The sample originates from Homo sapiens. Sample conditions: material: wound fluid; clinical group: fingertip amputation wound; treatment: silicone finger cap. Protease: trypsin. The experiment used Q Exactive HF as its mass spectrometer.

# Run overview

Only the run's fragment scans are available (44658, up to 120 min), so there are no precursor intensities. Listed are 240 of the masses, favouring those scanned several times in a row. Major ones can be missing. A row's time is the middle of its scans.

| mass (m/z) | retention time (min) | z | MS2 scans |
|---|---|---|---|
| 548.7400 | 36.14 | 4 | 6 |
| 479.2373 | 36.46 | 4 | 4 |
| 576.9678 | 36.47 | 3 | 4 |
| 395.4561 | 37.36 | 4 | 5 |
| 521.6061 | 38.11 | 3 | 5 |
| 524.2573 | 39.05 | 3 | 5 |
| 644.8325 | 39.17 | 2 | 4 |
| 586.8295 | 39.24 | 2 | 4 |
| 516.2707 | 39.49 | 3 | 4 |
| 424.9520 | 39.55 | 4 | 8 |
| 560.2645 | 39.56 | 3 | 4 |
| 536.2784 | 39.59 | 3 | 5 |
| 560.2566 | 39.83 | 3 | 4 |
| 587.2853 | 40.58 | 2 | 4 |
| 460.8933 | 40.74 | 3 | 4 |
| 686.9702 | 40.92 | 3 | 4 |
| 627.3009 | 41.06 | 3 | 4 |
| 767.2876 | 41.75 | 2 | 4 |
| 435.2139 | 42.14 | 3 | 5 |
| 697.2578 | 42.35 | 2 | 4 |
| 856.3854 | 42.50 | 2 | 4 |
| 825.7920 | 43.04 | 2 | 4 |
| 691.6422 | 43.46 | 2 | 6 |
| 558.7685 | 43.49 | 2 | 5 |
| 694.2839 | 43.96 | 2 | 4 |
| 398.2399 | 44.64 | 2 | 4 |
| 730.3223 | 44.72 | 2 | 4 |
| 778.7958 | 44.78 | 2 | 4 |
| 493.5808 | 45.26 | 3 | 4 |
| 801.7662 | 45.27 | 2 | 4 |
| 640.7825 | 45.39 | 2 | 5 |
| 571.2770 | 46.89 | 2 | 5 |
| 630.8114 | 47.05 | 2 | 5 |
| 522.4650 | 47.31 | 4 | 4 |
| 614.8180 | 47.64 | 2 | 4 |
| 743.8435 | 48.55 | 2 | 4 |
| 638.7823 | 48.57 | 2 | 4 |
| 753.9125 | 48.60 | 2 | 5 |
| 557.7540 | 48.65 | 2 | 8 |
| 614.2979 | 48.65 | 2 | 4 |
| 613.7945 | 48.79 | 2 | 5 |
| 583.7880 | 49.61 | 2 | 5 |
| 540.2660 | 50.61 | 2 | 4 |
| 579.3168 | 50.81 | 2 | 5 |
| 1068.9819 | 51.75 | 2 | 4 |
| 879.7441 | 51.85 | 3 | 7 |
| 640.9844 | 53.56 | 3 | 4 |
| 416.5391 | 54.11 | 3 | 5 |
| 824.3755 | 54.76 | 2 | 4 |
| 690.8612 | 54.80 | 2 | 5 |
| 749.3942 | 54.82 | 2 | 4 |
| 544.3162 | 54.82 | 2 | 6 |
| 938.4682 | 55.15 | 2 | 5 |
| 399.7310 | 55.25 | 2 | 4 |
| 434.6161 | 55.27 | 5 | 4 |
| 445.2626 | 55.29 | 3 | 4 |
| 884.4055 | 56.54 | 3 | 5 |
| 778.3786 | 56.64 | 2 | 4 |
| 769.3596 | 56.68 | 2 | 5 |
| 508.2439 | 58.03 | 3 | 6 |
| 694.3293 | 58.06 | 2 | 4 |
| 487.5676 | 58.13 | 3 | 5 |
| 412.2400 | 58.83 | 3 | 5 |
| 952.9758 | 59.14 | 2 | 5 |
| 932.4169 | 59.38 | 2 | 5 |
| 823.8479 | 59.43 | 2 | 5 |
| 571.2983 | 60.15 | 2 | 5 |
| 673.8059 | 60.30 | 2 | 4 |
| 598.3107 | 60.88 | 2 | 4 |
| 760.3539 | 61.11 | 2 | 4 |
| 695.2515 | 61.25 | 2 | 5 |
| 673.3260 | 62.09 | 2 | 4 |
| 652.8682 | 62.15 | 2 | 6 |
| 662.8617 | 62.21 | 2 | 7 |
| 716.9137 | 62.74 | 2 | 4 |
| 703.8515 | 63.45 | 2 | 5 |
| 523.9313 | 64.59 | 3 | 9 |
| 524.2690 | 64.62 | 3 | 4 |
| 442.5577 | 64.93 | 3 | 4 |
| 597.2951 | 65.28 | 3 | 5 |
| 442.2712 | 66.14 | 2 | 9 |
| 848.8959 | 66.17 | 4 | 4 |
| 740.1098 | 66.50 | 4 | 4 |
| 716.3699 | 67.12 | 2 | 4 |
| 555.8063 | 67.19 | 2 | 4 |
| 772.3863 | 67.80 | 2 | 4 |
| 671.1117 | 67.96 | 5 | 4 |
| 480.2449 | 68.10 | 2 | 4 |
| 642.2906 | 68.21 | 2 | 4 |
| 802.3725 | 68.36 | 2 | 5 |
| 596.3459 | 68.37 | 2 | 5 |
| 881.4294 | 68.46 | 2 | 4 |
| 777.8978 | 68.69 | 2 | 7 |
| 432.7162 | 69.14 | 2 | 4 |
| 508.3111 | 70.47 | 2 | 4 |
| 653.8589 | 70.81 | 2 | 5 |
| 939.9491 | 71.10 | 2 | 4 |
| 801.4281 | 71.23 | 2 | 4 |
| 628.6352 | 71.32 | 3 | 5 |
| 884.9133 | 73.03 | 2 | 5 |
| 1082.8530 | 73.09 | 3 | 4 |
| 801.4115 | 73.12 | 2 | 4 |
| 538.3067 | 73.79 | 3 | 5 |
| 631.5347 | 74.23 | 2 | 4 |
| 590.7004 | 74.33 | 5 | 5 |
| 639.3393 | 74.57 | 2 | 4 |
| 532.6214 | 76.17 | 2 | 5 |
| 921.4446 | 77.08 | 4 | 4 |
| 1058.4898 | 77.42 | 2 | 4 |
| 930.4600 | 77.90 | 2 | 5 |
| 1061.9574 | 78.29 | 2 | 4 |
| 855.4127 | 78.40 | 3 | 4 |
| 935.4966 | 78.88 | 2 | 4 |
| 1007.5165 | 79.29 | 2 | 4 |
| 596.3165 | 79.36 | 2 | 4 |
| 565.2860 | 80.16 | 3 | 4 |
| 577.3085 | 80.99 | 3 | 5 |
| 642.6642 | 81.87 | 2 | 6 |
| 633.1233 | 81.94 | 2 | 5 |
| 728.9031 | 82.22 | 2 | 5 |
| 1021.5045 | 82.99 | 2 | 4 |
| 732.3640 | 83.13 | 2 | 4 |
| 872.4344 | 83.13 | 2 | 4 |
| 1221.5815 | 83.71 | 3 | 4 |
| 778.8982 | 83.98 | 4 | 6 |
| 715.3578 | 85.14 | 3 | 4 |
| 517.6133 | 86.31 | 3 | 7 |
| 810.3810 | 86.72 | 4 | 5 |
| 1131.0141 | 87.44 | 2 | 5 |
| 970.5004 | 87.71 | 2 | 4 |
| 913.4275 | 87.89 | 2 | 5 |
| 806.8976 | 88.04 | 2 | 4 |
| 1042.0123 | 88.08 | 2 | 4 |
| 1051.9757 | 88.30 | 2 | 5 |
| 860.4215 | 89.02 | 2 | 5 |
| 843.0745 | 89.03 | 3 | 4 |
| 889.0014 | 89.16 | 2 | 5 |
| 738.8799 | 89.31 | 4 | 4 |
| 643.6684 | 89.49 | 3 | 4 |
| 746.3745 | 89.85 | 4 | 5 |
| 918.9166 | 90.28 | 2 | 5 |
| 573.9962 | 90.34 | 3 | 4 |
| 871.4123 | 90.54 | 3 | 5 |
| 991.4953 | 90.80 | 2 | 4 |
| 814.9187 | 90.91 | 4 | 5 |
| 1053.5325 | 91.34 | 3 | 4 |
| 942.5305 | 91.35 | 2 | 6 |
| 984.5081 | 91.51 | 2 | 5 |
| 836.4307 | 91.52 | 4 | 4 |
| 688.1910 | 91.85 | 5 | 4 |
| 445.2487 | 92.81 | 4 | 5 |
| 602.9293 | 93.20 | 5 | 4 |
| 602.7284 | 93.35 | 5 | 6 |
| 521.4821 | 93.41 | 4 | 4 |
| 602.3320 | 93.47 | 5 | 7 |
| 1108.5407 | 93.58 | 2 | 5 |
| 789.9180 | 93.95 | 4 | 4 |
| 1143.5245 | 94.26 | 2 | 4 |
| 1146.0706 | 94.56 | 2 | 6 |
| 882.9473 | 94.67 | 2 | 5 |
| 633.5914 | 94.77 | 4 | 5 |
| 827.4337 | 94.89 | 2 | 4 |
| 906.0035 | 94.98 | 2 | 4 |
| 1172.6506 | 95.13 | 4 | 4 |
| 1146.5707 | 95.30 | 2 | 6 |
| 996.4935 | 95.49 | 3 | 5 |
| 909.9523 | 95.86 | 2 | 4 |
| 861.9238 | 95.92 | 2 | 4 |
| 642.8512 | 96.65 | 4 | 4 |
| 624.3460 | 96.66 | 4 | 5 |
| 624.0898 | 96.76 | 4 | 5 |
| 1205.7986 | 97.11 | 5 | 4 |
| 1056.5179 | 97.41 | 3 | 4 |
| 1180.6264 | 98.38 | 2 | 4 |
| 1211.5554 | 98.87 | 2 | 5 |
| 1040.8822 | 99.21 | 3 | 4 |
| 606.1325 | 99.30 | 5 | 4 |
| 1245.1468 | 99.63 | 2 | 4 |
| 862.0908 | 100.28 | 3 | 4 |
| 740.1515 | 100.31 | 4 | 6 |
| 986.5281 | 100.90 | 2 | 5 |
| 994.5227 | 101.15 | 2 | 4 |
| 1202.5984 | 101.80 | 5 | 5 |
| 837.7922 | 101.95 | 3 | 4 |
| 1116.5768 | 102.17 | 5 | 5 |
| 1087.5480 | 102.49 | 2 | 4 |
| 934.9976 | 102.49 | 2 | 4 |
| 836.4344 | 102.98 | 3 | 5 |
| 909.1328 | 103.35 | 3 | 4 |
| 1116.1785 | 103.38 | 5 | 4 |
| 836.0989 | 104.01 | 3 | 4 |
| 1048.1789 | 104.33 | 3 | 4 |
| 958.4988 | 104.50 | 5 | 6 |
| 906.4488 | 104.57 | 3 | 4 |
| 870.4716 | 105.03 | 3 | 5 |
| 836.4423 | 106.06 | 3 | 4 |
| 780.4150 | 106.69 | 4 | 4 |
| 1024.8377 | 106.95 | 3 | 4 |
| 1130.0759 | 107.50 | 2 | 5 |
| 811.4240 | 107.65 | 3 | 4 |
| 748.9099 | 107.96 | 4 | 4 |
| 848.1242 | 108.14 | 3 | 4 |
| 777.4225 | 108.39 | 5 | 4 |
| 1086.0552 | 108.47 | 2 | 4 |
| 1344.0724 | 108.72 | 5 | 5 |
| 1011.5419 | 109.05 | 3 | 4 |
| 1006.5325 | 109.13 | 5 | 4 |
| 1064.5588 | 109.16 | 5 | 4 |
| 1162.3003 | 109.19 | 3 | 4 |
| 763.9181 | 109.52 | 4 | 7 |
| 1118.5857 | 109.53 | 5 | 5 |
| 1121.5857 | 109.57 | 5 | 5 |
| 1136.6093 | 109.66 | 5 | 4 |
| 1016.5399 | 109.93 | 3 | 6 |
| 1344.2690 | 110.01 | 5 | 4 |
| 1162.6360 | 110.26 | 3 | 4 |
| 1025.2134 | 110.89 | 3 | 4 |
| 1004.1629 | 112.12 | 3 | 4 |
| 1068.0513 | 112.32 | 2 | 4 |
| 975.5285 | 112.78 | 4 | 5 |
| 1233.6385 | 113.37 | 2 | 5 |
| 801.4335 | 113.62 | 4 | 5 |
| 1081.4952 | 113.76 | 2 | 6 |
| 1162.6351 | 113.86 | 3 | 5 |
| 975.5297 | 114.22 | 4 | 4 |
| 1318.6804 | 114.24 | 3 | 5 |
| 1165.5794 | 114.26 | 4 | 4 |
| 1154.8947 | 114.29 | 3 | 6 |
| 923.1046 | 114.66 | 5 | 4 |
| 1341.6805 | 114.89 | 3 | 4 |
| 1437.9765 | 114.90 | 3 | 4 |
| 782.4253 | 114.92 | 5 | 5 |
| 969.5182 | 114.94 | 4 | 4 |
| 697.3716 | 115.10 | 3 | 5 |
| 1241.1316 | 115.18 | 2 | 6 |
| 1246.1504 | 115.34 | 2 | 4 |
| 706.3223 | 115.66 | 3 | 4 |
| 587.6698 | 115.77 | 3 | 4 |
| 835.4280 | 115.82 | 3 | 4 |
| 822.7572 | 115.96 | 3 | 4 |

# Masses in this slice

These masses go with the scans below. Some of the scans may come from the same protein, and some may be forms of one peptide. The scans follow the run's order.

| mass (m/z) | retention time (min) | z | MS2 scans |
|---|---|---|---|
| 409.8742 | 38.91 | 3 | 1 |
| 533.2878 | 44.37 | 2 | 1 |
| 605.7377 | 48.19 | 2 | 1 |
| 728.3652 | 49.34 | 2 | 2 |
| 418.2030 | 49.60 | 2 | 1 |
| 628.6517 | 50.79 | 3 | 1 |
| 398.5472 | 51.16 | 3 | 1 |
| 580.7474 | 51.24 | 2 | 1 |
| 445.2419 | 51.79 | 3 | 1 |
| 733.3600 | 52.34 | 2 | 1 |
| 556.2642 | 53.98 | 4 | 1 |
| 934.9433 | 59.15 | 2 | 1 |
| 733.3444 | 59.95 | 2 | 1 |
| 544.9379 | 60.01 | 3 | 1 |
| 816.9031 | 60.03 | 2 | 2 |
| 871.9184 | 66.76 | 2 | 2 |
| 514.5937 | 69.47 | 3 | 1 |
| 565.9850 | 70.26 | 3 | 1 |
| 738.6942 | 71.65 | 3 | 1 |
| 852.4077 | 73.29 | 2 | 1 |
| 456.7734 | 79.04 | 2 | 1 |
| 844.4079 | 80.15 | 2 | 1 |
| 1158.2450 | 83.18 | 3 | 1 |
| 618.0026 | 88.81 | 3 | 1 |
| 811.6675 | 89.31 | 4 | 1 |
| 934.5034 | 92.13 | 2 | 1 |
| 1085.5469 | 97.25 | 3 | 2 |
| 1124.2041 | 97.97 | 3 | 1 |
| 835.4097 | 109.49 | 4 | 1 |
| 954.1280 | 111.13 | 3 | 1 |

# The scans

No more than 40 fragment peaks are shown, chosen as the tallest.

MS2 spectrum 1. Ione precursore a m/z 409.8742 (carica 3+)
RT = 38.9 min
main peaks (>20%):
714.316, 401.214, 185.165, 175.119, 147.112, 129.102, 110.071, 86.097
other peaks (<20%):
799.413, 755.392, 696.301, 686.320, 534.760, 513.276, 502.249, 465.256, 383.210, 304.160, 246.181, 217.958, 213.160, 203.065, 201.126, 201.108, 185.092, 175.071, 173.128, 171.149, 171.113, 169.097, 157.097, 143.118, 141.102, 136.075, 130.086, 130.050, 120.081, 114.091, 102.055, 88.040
Ions assigned:
86.097 → immonium L/I
401.214 → y3
714.316 → b7
175.119 → y1
88.040 → a1
175.071 → a2
157.097 → int. PS-CO
513.276 → y9++
755.392 → y7
143.118 → int. GI-CO
185.092 → int. PS
383.210 → y3-H2O
304.160 → y2
102.055 → immonium E
203.065 → b2
686.320 → a7
696.301 → b7-H2O
171.113 → int. GI
201.108 → y3++
Top candidate: DSNRPSGIPER (confidence 99%)

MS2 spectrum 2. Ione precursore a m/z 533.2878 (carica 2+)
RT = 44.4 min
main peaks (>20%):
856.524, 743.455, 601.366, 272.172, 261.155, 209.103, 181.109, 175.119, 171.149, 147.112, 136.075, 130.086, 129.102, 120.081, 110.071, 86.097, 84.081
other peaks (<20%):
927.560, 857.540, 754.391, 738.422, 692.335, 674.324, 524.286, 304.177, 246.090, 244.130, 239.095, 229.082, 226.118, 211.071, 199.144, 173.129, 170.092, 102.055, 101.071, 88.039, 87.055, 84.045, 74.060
Ions assigned:
110.071 → immonium H
129.102 → y1-H2O
86.097 → immonium L/I
84.081 → immonium K-NH3
147.112 → y1
130.086 → y1-NH3
261.155 → y2
601.366 → y6
692.335 → b7
102.055 → immonium E
84.045 → immonium E-H2O
87.055 → immonium N
244.130 → y2-NH3
674.324 → b7-H2O
738.422 → y7
229.082 → b2
211.071 → b2-H2O
524.286 → precursor-H2O++
Top candidate: [+42.0106]-EGVHGGLINK (confidence 65%)

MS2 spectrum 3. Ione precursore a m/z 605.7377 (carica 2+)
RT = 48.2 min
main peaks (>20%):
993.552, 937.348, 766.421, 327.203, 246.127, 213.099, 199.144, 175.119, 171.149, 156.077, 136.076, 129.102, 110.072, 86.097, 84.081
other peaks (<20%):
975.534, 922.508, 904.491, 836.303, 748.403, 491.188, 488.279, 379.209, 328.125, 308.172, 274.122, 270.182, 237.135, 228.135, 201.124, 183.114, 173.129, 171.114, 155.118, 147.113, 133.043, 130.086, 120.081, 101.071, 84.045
Ions assigned:
246.127 → a2
110.072 → immonium H
86.097 → immonium L/I
156.077 → y1
937.348 → y8
136.076 → immonium Y
213.099 → y2
274.122 → b2
133.043 → a1
84.045 → immonium E-H2O
328.125 → y3
836.303 → y7
491.188 → y4
Top candidate: C[+57.0215]LTTDEYDGH (confidence 99%)

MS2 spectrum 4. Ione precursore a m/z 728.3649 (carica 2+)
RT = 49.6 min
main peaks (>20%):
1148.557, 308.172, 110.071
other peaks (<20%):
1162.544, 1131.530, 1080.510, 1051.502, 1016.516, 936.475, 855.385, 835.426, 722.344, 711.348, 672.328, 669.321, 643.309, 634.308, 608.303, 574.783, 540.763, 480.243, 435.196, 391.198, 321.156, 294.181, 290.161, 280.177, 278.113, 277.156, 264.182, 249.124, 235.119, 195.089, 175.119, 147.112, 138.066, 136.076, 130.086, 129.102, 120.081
Ions assigned:
110.071 → immonium H
308.172 → b3
1148.557 → y10
294.181 → y2
290.161 → b3-H2O
147.112 → y1
129.102 → y1-H2O
936.475 → y8
120.081 → immonium F
195.089 → int. GH
1162.544 → b11
280.177 → a3
643.309 → y11++
1051.502 → y9
1131.530 → y10-NH3
722.344 → y6
480.243 → y4
130.086 → y1-NH3
235.119 → int. HP
634.308 → y11-H2O++
608.303 → y5
574.783 → y10++
277.156 → y2-NH3
835.426 → y7
669.321 → int. PDTLNQ
Top candidate: LGHPDTLNQGEFK (confidence 99%)

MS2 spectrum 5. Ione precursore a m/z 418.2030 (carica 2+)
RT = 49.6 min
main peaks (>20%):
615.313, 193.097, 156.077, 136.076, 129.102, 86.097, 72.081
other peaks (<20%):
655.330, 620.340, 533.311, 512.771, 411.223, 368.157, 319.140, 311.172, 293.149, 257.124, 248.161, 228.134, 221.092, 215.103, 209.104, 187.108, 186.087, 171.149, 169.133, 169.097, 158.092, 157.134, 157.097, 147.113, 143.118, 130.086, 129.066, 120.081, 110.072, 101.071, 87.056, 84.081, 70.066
Ions assigned:
193.097 → a2
136.076 → immonium Y
129.102 → y1-H2O
615.313 → y5
248.161 → y2
147.113 → y1
411.223 → y3
84.081 → immonium K-NH3
120.081 → immonium F
221.092 → b2
130.086 → y1-NH3
368.157 → int. YGF
Top candidate: GYGFYTK (confidence 95%)

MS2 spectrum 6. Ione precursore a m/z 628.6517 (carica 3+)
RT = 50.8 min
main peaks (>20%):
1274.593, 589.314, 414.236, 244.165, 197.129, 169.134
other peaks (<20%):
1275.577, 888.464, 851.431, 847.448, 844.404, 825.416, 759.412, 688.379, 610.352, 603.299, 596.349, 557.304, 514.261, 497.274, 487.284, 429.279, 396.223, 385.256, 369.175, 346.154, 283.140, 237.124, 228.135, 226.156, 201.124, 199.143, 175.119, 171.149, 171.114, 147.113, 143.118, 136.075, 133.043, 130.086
Ions assigned:
169.134 → a2
414.236 → int. GDKL
244.165 → y2
197.129 → b2
1274.593 → y11
589.314 → y5
147.113 → y1
610.352 → b6
759.412 → y7
844.404 → y15++
143.118 → int. AV-CO
130.086 → y1-NH3
688.379 → y6
497.274 → b5
133.043 → immonium C(cam)
171.114 → int. AV
429.279 → y4
369.175 → b4
888.464 → y8
346.154 → int. C[+57.0215]GK
226.156 → a3
Top candidate: [+26.0157]-AVGDKLPEC[+57.0215]EAVC[+57.0215]GKPK (confidence 85%)

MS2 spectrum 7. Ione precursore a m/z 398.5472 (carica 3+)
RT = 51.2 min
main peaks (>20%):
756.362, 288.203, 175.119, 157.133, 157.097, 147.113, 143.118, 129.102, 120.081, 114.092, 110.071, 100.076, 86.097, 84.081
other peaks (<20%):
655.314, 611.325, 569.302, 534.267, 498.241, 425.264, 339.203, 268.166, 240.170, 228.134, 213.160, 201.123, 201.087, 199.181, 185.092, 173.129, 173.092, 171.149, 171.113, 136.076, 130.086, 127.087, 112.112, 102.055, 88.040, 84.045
Ions assigned:
86.097 → immonium L/I
110.071 → immonium H
756.362 → y6
175.119 → y1
288.203 → y2
268.166 → b2
240.170 → a2
425.264 → y3
112.112 → a1
339.203 → b3
84.045 → immonium Q-NH3
88.040 → immonium D
655.314 → y5
Top candidate: [+26.0157]-LQAVTDDHIR (confidence 85%)

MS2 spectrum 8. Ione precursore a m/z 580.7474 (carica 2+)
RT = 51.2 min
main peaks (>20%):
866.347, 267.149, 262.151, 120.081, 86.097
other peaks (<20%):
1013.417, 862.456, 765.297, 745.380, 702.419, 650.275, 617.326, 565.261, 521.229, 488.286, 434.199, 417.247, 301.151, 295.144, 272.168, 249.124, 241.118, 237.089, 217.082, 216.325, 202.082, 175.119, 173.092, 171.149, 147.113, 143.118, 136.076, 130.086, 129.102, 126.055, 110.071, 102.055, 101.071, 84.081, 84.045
Ions assigned:
120.081 → immonium F
267.149 → a2
866.347 → y8
262.151 → y2
765.297 → y7
650.275 → y6
295.144 → b2
521.229 → y5
175.119 → y1
84.045 → immonium E-H2O
102.055 → immonium E
434.199 → y4
217.082 → int. TD
249.124 → int. FT
1013.417 → y9
Top candidate: FFTDESGDSR (confidence 99%)

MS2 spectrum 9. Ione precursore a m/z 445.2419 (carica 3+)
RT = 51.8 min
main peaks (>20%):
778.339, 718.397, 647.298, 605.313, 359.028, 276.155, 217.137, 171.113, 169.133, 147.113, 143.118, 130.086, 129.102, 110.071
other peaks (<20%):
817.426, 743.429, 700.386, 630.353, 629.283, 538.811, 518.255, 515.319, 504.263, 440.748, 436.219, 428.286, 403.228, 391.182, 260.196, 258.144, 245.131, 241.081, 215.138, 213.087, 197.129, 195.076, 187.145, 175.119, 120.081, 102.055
Ions assigned:
147.113 → y1
110.071 → immonium H
129.102 → y1-H2O
130.086 → y1-NH3
743.429 → y7
102.055 → immonium E
436.219 → b4-H2O
515.319 → y5
241.081 → b2-NH3
260.196 → y2
428.286 → y4
538.811 → y10++
440.748 → y8++
Top candidate: QEPVHLDSPAIK (confidence 99%)

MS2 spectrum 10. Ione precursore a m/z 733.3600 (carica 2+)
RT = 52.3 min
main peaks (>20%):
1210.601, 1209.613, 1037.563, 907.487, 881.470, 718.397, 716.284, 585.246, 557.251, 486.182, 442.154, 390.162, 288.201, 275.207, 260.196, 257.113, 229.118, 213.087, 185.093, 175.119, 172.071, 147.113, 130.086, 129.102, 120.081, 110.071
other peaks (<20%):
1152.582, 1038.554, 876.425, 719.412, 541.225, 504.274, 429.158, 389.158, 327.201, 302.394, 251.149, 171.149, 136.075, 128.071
Ions assigned:
229.118 → a2
881.470 → y7
257.113 → b2
1209.613 → y11
129.102 → y1-H2O
486.182 → b5
1037.563 → y9
147.113 → y1
275.207 → y2
718.397 → y6
585.246 → b6
130.086 → y1-NH3
1152.582 → y10
136.075 → immonium Y
504.274 → y4
429.158 → b4
128.071 → b1
Top candidate: [+26.0157]-TEGDGVYTLNDKK (confidence 90%)

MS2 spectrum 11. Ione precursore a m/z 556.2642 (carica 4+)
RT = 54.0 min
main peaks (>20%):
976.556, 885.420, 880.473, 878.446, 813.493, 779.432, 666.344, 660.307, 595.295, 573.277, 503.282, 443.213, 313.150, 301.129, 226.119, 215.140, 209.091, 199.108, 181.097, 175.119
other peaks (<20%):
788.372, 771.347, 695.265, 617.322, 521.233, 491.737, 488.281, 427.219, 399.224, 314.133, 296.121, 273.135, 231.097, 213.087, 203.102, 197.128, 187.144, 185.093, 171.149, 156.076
Ions assigned: nothing assigned
Top candidate: no confident match

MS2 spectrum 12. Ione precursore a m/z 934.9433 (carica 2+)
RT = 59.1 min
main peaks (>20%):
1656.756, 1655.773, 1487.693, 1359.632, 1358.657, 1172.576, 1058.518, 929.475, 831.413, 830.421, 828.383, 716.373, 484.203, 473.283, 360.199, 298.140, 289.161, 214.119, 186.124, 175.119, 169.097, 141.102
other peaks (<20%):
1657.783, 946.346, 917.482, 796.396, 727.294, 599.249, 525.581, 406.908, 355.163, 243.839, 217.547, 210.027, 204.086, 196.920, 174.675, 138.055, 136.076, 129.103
Ions assigned:
186.124 → a2
298.140 → int. PAE
830.421 → y7
1655.773 → y15
169.097 → int. PA
1172.576 → y10
929.475 → y8
360.199 → y3
1487.693 → y13
141.102 → int. PA-CO
828.383 → y15++
175.119 → y1
484.203 → int. PAEGE
473.283 → y4
214.119 → b2
716.373 → y6
1058.518 → y9
289.161 → y2
355.163 → int. PAEG
Top candidate: NVPAEGENEVNNELANR (confidence 99%)

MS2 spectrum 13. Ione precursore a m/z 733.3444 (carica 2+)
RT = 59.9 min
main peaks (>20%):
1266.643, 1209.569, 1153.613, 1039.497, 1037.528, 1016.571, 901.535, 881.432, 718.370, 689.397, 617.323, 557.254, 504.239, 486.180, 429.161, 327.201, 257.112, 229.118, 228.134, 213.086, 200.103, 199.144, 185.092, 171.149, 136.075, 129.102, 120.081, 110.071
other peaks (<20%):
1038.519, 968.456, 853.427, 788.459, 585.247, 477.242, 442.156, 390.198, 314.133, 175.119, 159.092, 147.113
Ions assigned:
229.118 → a2
881.432 → y7
257.112 → b2
486.180 → b5
1209.569 → y11
718.370 → y6
504.239 → y4
1037.528 → y9
136.075 → immonium Y
129.102 → y1-H2O
617.323 → y5
429.161 → b4
228.134 → int. LN
557.254 → a6
585.247 → b6
147.113 → y1
314.133 → b3
390.198 → y3
Top candidate: [+26.0157]-TEGDGVYTLNNEK (confidence 85%)

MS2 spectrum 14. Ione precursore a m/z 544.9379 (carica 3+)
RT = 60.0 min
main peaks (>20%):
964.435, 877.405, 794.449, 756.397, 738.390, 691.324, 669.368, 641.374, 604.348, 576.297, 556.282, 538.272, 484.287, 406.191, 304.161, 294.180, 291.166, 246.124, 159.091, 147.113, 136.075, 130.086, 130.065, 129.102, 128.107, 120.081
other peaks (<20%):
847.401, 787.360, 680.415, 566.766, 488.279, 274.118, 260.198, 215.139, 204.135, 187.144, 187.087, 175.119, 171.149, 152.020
Ions assigned:
691.324 → y7
159.091 → immonium W
556.282 → b5
576.297 → y6
147.113 → y1
129.102 → y1-H2O
669.368 → b6
756.397 → b7
130.086 → y1-NH3
291.166 → y3
641.374 → a6
538.272 → b5-H2O
738.390 → b7-H2O
877.405 → y8
964.435 → y9
406.191 → y4
246.124 → int. SW-CO
204.135 → y2
274.118 → int. SW
Top candidate: NRPTSISWDGLDSGK (confidence 99%)

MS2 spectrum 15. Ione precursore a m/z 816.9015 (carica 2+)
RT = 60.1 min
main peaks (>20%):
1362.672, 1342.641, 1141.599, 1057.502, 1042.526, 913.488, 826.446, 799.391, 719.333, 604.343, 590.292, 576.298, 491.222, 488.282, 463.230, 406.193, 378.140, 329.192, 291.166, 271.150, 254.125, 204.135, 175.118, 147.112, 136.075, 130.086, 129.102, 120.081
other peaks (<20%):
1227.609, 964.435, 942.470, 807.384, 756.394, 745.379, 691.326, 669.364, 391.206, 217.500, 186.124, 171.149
Same neutral mass as scan 14, in a different charge state and at about the same time. Shared peaks include scan 14's b7, y1, y2, y3, y4, y6, y7 and y9.
Ions assigned:
291.166 → y3
576.298 → y6
1057.502 → b9
129.102 → y1-H2O
1342.641 → b12
147.112 → y1
271.150 → b2
254.125 → b2-NH3
204.135 → y2
406.193 → y4
130.086 → y1-NH3
463.230 → b8-NH3++
691.326 → y7
1227.609 → b11
669.364 → b6
756.394 → b7
964.435 → y9
942.470 → b8
186.124 → y2-H2O
Top candidate: NRPTSISWDGLDSGK (confidence 99%)

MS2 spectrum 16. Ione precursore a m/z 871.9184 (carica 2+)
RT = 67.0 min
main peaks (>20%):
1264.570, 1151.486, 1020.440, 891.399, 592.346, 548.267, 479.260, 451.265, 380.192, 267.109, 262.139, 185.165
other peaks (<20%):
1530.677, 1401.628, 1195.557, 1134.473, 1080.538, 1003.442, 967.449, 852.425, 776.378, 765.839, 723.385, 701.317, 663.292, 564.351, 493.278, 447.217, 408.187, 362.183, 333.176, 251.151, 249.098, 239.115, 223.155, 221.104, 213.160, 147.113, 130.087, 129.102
Ions assigned:
1151.486 → y10
479.260 → b4
592.346 → b5
1264.570 → y11
548.267 → y5
267.109 → int. EH
262.139 → y2
185.165 → a2
380.192 → int. IEH
451.265 → a4
1020.440 → y9
891.399 → y8
564.351 → a5
223.155 → int. HI-CO
776.378 → y7
249.098 → int. EH-H2O
213.160 → b2
333.176 → y3
251.151 → int. HI
147.113 → y1
967.449 → b8
663.292 → y6
723.385 → b6
1195.557 → b10
129.102 → y1-H2O
447.217 → y4
701.317 → y12++
1401.628 → y12
1530.677 → y13
852.425 → b7
130.087 → y1-NH3
765.839 → y13++
362.183 → int. IEH-H2O
239.115 → int. EH-CO
1080.538 → b9
493.278 → int. IEHI
Top candidate: VIEHIMEDLDTNADK (confidence 99%)

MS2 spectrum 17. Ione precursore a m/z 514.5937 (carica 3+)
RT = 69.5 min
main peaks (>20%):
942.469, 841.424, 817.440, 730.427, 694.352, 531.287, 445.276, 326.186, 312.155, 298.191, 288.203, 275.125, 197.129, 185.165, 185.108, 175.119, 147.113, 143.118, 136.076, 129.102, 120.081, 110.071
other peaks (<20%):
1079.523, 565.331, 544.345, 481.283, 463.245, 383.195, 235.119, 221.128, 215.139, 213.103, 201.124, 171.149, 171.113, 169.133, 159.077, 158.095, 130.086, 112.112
Ions assigned:
110.071 → immonium H
120.081 → immonium F
694.352 → y5
288.203 → y2
841.424 → y6
136.076 → immonium Y
942.469 → y7
531.287 → y4
175.119 → y1
158.095 → y1-NH3
1079.523 → y8
Top candidate: IWYHTFYNELR (confidence 90%)

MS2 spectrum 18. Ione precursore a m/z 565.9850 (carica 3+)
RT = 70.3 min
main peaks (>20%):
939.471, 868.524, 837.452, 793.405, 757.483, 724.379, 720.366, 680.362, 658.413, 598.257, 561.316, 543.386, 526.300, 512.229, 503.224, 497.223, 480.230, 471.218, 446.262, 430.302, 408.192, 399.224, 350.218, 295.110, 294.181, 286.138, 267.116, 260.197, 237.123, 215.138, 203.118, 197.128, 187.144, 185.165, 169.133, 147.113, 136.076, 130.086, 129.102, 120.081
Ions assigned:
136.076 → immonium Y
658.413 → y6
512.229 → int. HPNY
147.113 → y1
129.102 → y1-H2O
350.218 → b3
757.483 → y7
543.386 → y5
724.379 → b6
130.086 → y1-NH3
430.302 → y4
561.316 → b5
260.197 → y2
793.405 → b7-H2O
399.224 → int. DIGL
187.144 → y3++
286.138 → int. DIG
939.471 → b8
185.165 → a2
Top candidate: VLHPNYSQVDIGLIK (confidence 99%)

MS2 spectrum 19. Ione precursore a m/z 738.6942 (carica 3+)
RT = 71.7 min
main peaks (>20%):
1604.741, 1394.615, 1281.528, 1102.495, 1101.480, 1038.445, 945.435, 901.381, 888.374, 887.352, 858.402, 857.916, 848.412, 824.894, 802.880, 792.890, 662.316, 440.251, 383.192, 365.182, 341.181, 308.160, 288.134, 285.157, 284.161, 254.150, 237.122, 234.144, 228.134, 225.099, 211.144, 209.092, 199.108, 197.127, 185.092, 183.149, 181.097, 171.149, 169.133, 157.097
Ions assigned: nothing assigned
Top candidate: no confident match

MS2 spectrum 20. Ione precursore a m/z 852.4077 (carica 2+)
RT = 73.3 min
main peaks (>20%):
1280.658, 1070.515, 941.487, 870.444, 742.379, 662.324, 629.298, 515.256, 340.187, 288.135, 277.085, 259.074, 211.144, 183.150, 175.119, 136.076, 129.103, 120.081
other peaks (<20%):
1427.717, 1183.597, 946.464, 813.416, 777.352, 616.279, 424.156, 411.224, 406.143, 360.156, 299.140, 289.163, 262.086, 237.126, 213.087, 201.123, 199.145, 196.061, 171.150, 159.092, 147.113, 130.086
Ions assigned:
120.081 → immonium F
1280.658 → y12
870.444 → y8
1070.515 → y10
941.487 → y9
277.085 → b2
259.074 → b2-H2O
183.150 → int. PI-CO
515.256 → y4
629.298 → y5
340.187 → int. PIE
175.119 → y1
742.379 → y6
211.144 → int. PI
406.143 → b3-H2O
1183.597 → y11
813.416 → y7
1427.717 → y13
424.156 → b3
411.224 → int. PIEA
289.163 → y2
616.279 → b5-H2O
213.087 → b2-CH4SO
360.156 → b3-CH4SO
Top candidate: EM[+15.9949]FPIEAGAINPENR (confidence 99%)

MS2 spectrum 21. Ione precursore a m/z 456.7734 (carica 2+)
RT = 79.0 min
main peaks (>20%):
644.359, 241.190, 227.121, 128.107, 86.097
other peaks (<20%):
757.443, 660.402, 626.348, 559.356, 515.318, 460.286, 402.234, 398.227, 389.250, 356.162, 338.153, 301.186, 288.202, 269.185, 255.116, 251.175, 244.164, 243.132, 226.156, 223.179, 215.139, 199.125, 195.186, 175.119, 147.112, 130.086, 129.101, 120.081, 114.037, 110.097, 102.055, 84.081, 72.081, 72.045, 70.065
Ions assigned:
128.107 → a1
86.097 → immonium L/I
644.359 → y6
241.190 → a2
757.443 → y7
301.186 → y3
515.318 → y5
402.234 → y4
70.065 → immonium P
244.164 → y2
626.348 → y6-H2O
269.185 → b2
251.175 → b2-H2O
84.081 → immonium K-NH3
147.112 → y1
398.227 → b3
243.132 → int. LE
226.156 → y2-H2O
129.101 → y1-H2O
102.055 → immonium E
215.139 → int. LT
130.086 → y1-NH3
Top candidate: [+42.0106]-LLELTGPK (confidence 85%)

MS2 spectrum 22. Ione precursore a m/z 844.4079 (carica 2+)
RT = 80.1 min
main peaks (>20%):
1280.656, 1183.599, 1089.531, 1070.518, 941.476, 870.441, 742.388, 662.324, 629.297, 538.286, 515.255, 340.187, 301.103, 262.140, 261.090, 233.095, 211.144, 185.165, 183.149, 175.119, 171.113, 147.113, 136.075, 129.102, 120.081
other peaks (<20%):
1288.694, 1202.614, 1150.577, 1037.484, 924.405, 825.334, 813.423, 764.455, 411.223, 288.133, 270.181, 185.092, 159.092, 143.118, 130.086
Compared with scan 20, this peptide measures about 16.00 Da lighter. The peaks in common include scan 20's y5, y6, y7, y8, y9, y10, y11 and y12. Shifted by that mass: scan 20's b2 to 261.090.
Ions assigned:
120.081 → immonium F
1280.656 → y12
870.441 → y8
1070.518 → y10
183.149 → int. PI-CO
941.476 → y9
515.255 → y4
261.090 → b2
340.187 → int. PIE
629.297 → y5
233.095 → a2
742.388 → y6
211.144 → int. PI
1183.599 → y11
175.119 → y1
411.223 → int. PIEA
813.423 → y7
Top candidate: EMFPIEAGAINPENR (confidence 99%)

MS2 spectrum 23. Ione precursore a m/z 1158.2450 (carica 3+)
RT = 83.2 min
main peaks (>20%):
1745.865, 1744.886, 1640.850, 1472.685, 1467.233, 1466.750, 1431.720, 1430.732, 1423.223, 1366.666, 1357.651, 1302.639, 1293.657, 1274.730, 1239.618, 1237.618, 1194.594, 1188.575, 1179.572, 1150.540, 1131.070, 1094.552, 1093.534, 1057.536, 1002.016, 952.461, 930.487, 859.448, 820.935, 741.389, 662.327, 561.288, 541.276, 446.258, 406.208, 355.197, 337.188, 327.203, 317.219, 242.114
Ions assigned:
446.258 → y4
1194.594 → y12
1640.850 → y16
1002.016 → y19++
1293.657 → y13
561.288 → y5
1302.639 → y24++
541.276 → b5
1357.651 → y25-H2O++
859.448 → y9
1423.223 → y26++
930.487 → y10
317.219 → y3
1093.534 → y11
1057.536 → y20-H2O++
741.389 → b7
1188.575 → y22++
820.935 → y16++
1131.070 → y21++
355.197 → int. SGPL
1430.732 → y14
1366.666 → y25++
1179.572 → y22-H2O++
242.114 → int. SGP
Top candidate: WSGPLSLQEVDEQ[+0.9840]PQHPLHVTYAGAAVDELGK (confidence 45%) / WSGPLSLQEVDEQPQHPLHVTYAGAAVDELGK at M+1 (confidence 45%) / WSGPLSLQ[+0.9840]EVDEQPQHPLHVTYAGAAVDELGK (confidence 5%)

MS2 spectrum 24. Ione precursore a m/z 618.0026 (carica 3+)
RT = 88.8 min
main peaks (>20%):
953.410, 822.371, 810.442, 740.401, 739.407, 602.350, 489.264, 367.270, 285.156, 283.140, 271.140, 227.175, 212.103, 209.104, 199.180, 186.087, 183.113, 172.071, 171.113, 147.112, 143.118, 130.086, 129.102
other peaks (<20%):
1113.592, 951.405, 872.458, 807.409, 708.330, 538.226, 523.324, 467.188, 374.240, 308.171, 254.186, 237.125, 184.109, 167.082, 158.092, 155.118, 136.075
Ions assigned:
129.102 → y1-H2O
147.112 → y1
739.407 → y6
602.350 → y5
130.086 → y1-NH3
810.442 → y14-H2O++
872.458 → b8
374.240 → y3
1113.592 → b10
Top candidate: VS[+27.9949]KAVEVMIQHVENLK (confidence 15%) / [+27.9949]-VSKAVEVMIQHVENLK (confidence 15%)
Positional isomers that this scan does not fully resolve.

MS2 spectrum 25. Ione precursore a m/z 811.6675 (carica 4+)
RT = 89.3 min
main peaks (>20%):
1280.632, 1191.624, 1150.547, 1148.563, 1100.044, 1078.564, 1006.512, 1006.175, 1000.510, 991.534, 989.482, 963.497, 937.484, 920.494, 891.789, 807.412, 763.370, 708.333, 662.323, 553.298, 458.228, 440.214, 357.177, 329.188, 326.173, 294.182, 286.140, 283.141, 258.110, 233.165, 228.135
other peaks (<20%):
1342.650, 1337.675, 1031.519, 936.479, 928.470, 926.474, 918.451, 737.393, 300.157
Relative to scan 4, the neutral mass is about 1787.93 Da heavier. The peaks in common include scan 4's y2, y8 and y10.
Ions assigned:
1148.563 → y10
228.135 → b2
1006.512 → y26+++ iso1
807.412 → precursor-NH3++++
357.177 → b3
294.182 → y2
440.214 → b4-H2O
1006.175 → y26+++
1280.632 → y22++
891.789 → y23+++
553.298 → b5-H2O
937.484 → y8 iso1
458.228 → b4
329.188 → a3
936.479 → y8
1342.650 → y12
Top candidate: NIETIINTFHQYSVKLGHPDTLNQGEFK (confidence 90%)

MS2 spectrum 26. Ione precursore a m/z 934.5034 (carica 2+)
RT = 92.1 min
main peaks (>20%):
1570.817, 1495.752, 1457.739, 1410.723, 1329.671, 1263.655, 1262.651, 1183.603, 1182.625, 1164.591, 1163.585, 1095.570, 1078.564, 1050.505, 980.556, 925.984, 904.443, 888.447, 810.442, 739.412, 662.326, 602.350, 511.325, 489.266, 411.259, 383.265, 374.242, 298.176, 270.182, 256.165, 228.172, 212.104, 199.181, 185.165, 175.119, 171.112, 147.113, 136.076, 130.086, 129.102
Ions assigned:
980.556 → y8
888.447 → b8
374.242 → y3
129.102 → y1-H2O
147.113 → y1
739.412 → y6
602.350 → y5
130.086 → y1-NH3
925.984 → precursor-NH3++
Top candidate: VS[+27.9949]KAVEVM[+15.9949]IQHVENLK (confidence 20%) / VSK[+27.9949]AVEVM[+15.9949]IQHVENLK (confidence 5%)
Positional isomers that this scan does not fully resolve.

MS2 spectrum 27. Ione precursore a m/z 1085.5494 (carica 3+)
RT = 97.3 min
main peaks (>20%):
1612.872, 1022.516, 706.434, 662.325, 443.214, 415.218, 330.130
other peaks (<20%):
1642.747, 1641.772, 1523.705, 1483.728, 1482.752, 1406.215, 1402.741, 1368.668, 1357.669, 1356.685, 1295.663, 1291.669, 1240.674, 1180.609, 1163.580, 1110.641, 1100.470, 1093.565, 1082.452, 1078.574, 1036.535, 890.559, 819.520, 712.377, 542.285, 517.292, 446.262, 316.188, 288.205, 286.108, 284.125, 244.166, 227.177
Ions assigned: nothing assigned
Top candidate: not identified

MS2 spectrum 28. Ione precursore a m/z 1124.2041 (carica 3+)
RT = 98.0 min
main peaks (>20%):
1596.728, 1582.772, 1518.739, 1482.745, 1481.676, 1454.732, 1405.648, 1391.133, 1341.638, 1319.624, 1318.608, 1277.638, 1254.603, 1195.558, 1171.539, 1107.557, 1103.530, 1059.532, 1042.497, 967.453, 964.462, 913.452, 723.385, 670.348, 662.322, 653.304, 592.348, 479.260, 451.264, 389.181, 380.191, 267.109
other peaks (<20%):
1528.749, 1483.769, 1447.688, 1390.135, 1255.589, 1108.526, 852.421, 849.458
Relative to scan 16, the neutral mass is about 1627.77 Da heavier. Shared peaks include that scan's b4, b5, b6, b7, b8 and b10.
Ions assigned:
479.260 → b4
592.348 → b5
1341.638 → y11-CH4SO
1405.648 → y11
267.109 → int. EH
1195.558 → b10
967.453 → b8
451.264 → a4
723.385 → b6
1171.539 → y9
1518.739 → y12
1042.497 → y8
653.304 → y5
1454.732 → y12-CH4SO
380.191 → int. IEH
913.452 → y7
1596.728 → b14
1481.676 → b13
1318.608 → y10
1390.135 → y23++
852.421 → b7
849.458 → y7-CH4SO
Top candidate: VIEHIMEDLDTNADKQLSFEEFIM[+15.9949]LM[+15.9949]AR (confidence 99%)

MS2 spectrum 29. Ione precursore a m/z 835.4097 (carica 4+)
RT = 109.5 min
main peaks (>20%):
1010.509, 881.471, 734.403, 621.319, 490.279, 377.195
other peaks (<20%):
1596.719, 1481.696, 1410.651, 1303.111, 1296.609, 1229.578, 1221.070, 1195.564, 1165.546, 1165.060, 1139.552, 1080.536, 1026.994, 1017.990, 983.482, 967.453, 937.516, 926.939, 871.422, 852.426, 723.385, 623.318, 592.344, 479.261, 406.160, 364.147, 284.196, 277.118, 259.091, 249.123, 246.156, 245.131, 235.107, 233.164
Compared with scan 28, the neutral mass is about 31.98 Da lighter. Shared peaks include that scan's b4, b5, b6, b7, b8, b10, b13 and b14. Moved by the same mass: that scan's y5 to 621.319, y7 to 881.471, y8 to 1010.509, y9 to 1139.552.
Ions assigned:
621.319 → y5
734.403 → y6
490.279 → y4
881.471 → y7
377.195 → y3
1010.509 → y8
967.453 → b8
1195.564 → b10
592.344 → b5
246.156 → y2
1229.578 → b21++
1080.536 → b9
277.118 → int. FE
983.482 → b17++
1139.552 → y9
1017.990 → b18-H2O++
852.426 → b7
1596.719 → b14
479.261 → b4
723.385 → b6
1481.696 → b13
259.091 → int. EE
406.160 → int. FEE
926.939 → b16++
249.123 → int. FE-CO
1410.651 → b12
1026.994 → b18++
1296.609 → b11
245.131 → int. IM
1165.060 → b20++
235.107 → int. SF
364.147 → int. SFE
1221.070 → b21-NH3++
1303.111 → b22++
Top candidate: VIEHIMEDLDTNADKQLSFEEFIMLMAR (confidence 99%)

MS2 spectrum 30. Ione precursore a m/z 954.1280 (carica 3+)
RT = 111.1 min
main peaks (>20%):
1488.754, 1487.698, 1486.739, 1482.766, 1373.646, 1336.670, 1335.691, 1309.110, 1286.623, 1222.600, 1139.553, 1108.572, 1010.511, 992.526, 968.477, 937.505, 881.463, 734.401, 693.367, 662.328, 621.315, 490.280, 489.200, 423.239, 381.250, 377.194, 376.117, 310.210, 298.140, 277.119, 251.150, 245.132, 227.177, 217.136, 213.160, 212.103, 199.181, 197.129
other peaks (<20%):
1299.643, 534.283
Relative to scan 29, this peptide measures about 478.25 Da lighter. Recurring here: that scan's y3, y4, y5, y6, y7, y8 and y9. Moved by the same mass: that scan's b6 to 245.132 (b2 here), b8 to 489.200 (b4 here).
Ions assigned:
217.136 → a2
621.315 → y5
881.463 → y7
734.401 → y6
1373.646 → y11
1286.623 → y10
245.132 → b2
1139.553 → y9
490.280 → y4
1010.511 → y8
377.194 → y3
1486.739 → y12
489.200 → b4
376.117 → int. MED
1487.698 → b13
277.119 → int. FE
Top candidate: IMEDLDTNADKQLSFEEFIMLMAR (confidence 99%)

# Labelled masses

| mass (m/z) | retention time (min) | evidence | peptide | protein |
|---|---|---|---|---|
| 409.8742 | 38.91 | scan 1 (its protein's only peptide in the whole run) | DSNRPSGIPER | IGLV3-9 (or a close relative) (rests on one peptide) |
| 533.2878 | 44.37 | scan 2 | [+42.0106]-EGVHGGLINK (uncertain) | PFN1, if the peptide is right |
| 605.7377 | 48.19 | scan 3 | C[+57.0215]LTTDEYDGH | BLVRB |
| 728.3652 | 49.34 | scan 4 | LGHPDTLNQGEFK | S100A9 |
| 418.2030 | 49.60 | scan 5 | GYGFYTK | C1R |
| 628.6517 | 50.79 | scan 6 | [+26.0157]-AVGDKLPEC[+57.0215]EAVC[+57.0215]GKPK | HP (or a close relative) |
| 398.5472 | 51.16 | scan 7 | [+26.0157]-LQAVTDDHIR | BLVRB |
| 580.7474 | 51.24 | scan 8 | FFTDESGDSR | C1R |
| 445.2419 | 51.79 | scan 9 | QEPVHLDSPAIK | A1BG |
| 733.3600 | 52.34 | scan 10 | [+26.0157]-TEGDGVYTLNDKK | HP (or a close relative) |
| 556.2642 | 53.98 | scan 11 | no label | - |
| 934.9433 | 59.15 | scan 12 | NVPAEGENEVNNELANR | CYRIB |
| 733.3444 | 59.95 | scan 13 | [+26.0157]-TEGDGVYTLNNEK | HP |
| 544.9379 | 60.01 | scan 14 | NRPTSISWDGLDSGK | PEBP1 |
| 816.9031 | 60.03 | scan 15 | NRPTSISWDGLDSGK | PEBP1 |
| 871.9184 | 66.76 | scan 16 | VIEHIMEDLDTNADK | S100A9 |
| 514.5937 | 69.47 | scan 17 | IWYHTFYNELR | ACTBL2 |
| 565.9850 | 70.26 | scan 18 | VLHPNYSQVDIGLIK | HP |
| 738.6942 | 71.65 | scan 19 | no label | - |
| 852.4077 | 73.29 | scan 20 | EM[+15.9949]FPIEAGAINPENR | NCF1 (or a close relative) |
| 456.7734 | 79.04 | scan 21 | [+42.0106]-LLELTGPK | A1BG |
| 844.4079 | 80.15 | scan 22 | EMFPIEAGAINPENR | NCF1 (or a close relative) |
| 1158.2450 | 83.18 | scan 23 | WSGPLSLQEVDEQ[+0.9840]PQHPLHVTYAGAAVDELGK (modification uncertain) | PEBP1 |
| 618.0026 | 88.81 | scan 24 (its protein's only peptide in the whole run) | VS[+27.9949]KAVEVMIQHVENLK (only a guess) | IRAG2, if the peptide is right (rests on one peptide) |
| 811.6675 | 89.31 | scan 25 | NIETIINTFHQYSVKLGHPDTLNQGEFK | S100A9 |
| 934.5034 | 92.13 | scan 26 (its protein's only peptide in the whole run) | VS[+27.9949]KAVEVM[+15.9949]IQHVENLK (only a guess) | IRAG2, if the peptide is right (rests on one peptide) |
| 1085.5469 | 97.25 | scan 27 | no label | - |
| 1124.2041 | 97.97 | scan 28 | VIEHIMEDLDTNADKQLSFEEFIM[+15.9949]LM[+15.9949]AR | S100A9 |
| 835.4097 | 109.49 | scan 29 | VIEHIMEDLDTNADKQLSFEEFIMLMAR | S100A9 |
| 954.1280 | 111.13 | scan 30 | IMEDLDTNADKQLSFEEFIMLMAR | S100A9 |

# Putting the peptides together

- Scans 3 and 7: 2 peptides of Flavin reductase (NADPH) (BLVRB, P30043). These scans cover residues 125-134 and 188-197 of its 206 residues.
- Scans 4, 16, 25, 28, 29 and 30: 5 peptides of Protein S100-A9 (S100A9, P06702). These scans cover residues 11-38 and 58-85 of its 114 residues.
- Scans 5 and 8: 2 peptides of Complement C1r subcomponent (C1R, P00736). These scans cover residues 287-296 and 683-689 of its 705 residues.
- Scans 6, 10, 13 and 18: 4 peptides of Haptoglobin (HP, P00738). These scans cover residues 60-72, 119-131, 137-153 and 237-251 of its 406 residues. 2 of the peptides could also come from a close relative.
- Scans 9 and 21: 2 peptides of Alpha-1B-glycoprotein (A1BG, P04217). These scans cover residues 67-78 and 107-114 of its 495 residues.
- Scans 14, 15 and 23: 2 peptides of Phosphatidylethanolamine-binding protein 1 (PEBP1, P30086). These scans cover residues 8-39 and 48-62 of its 187 residues.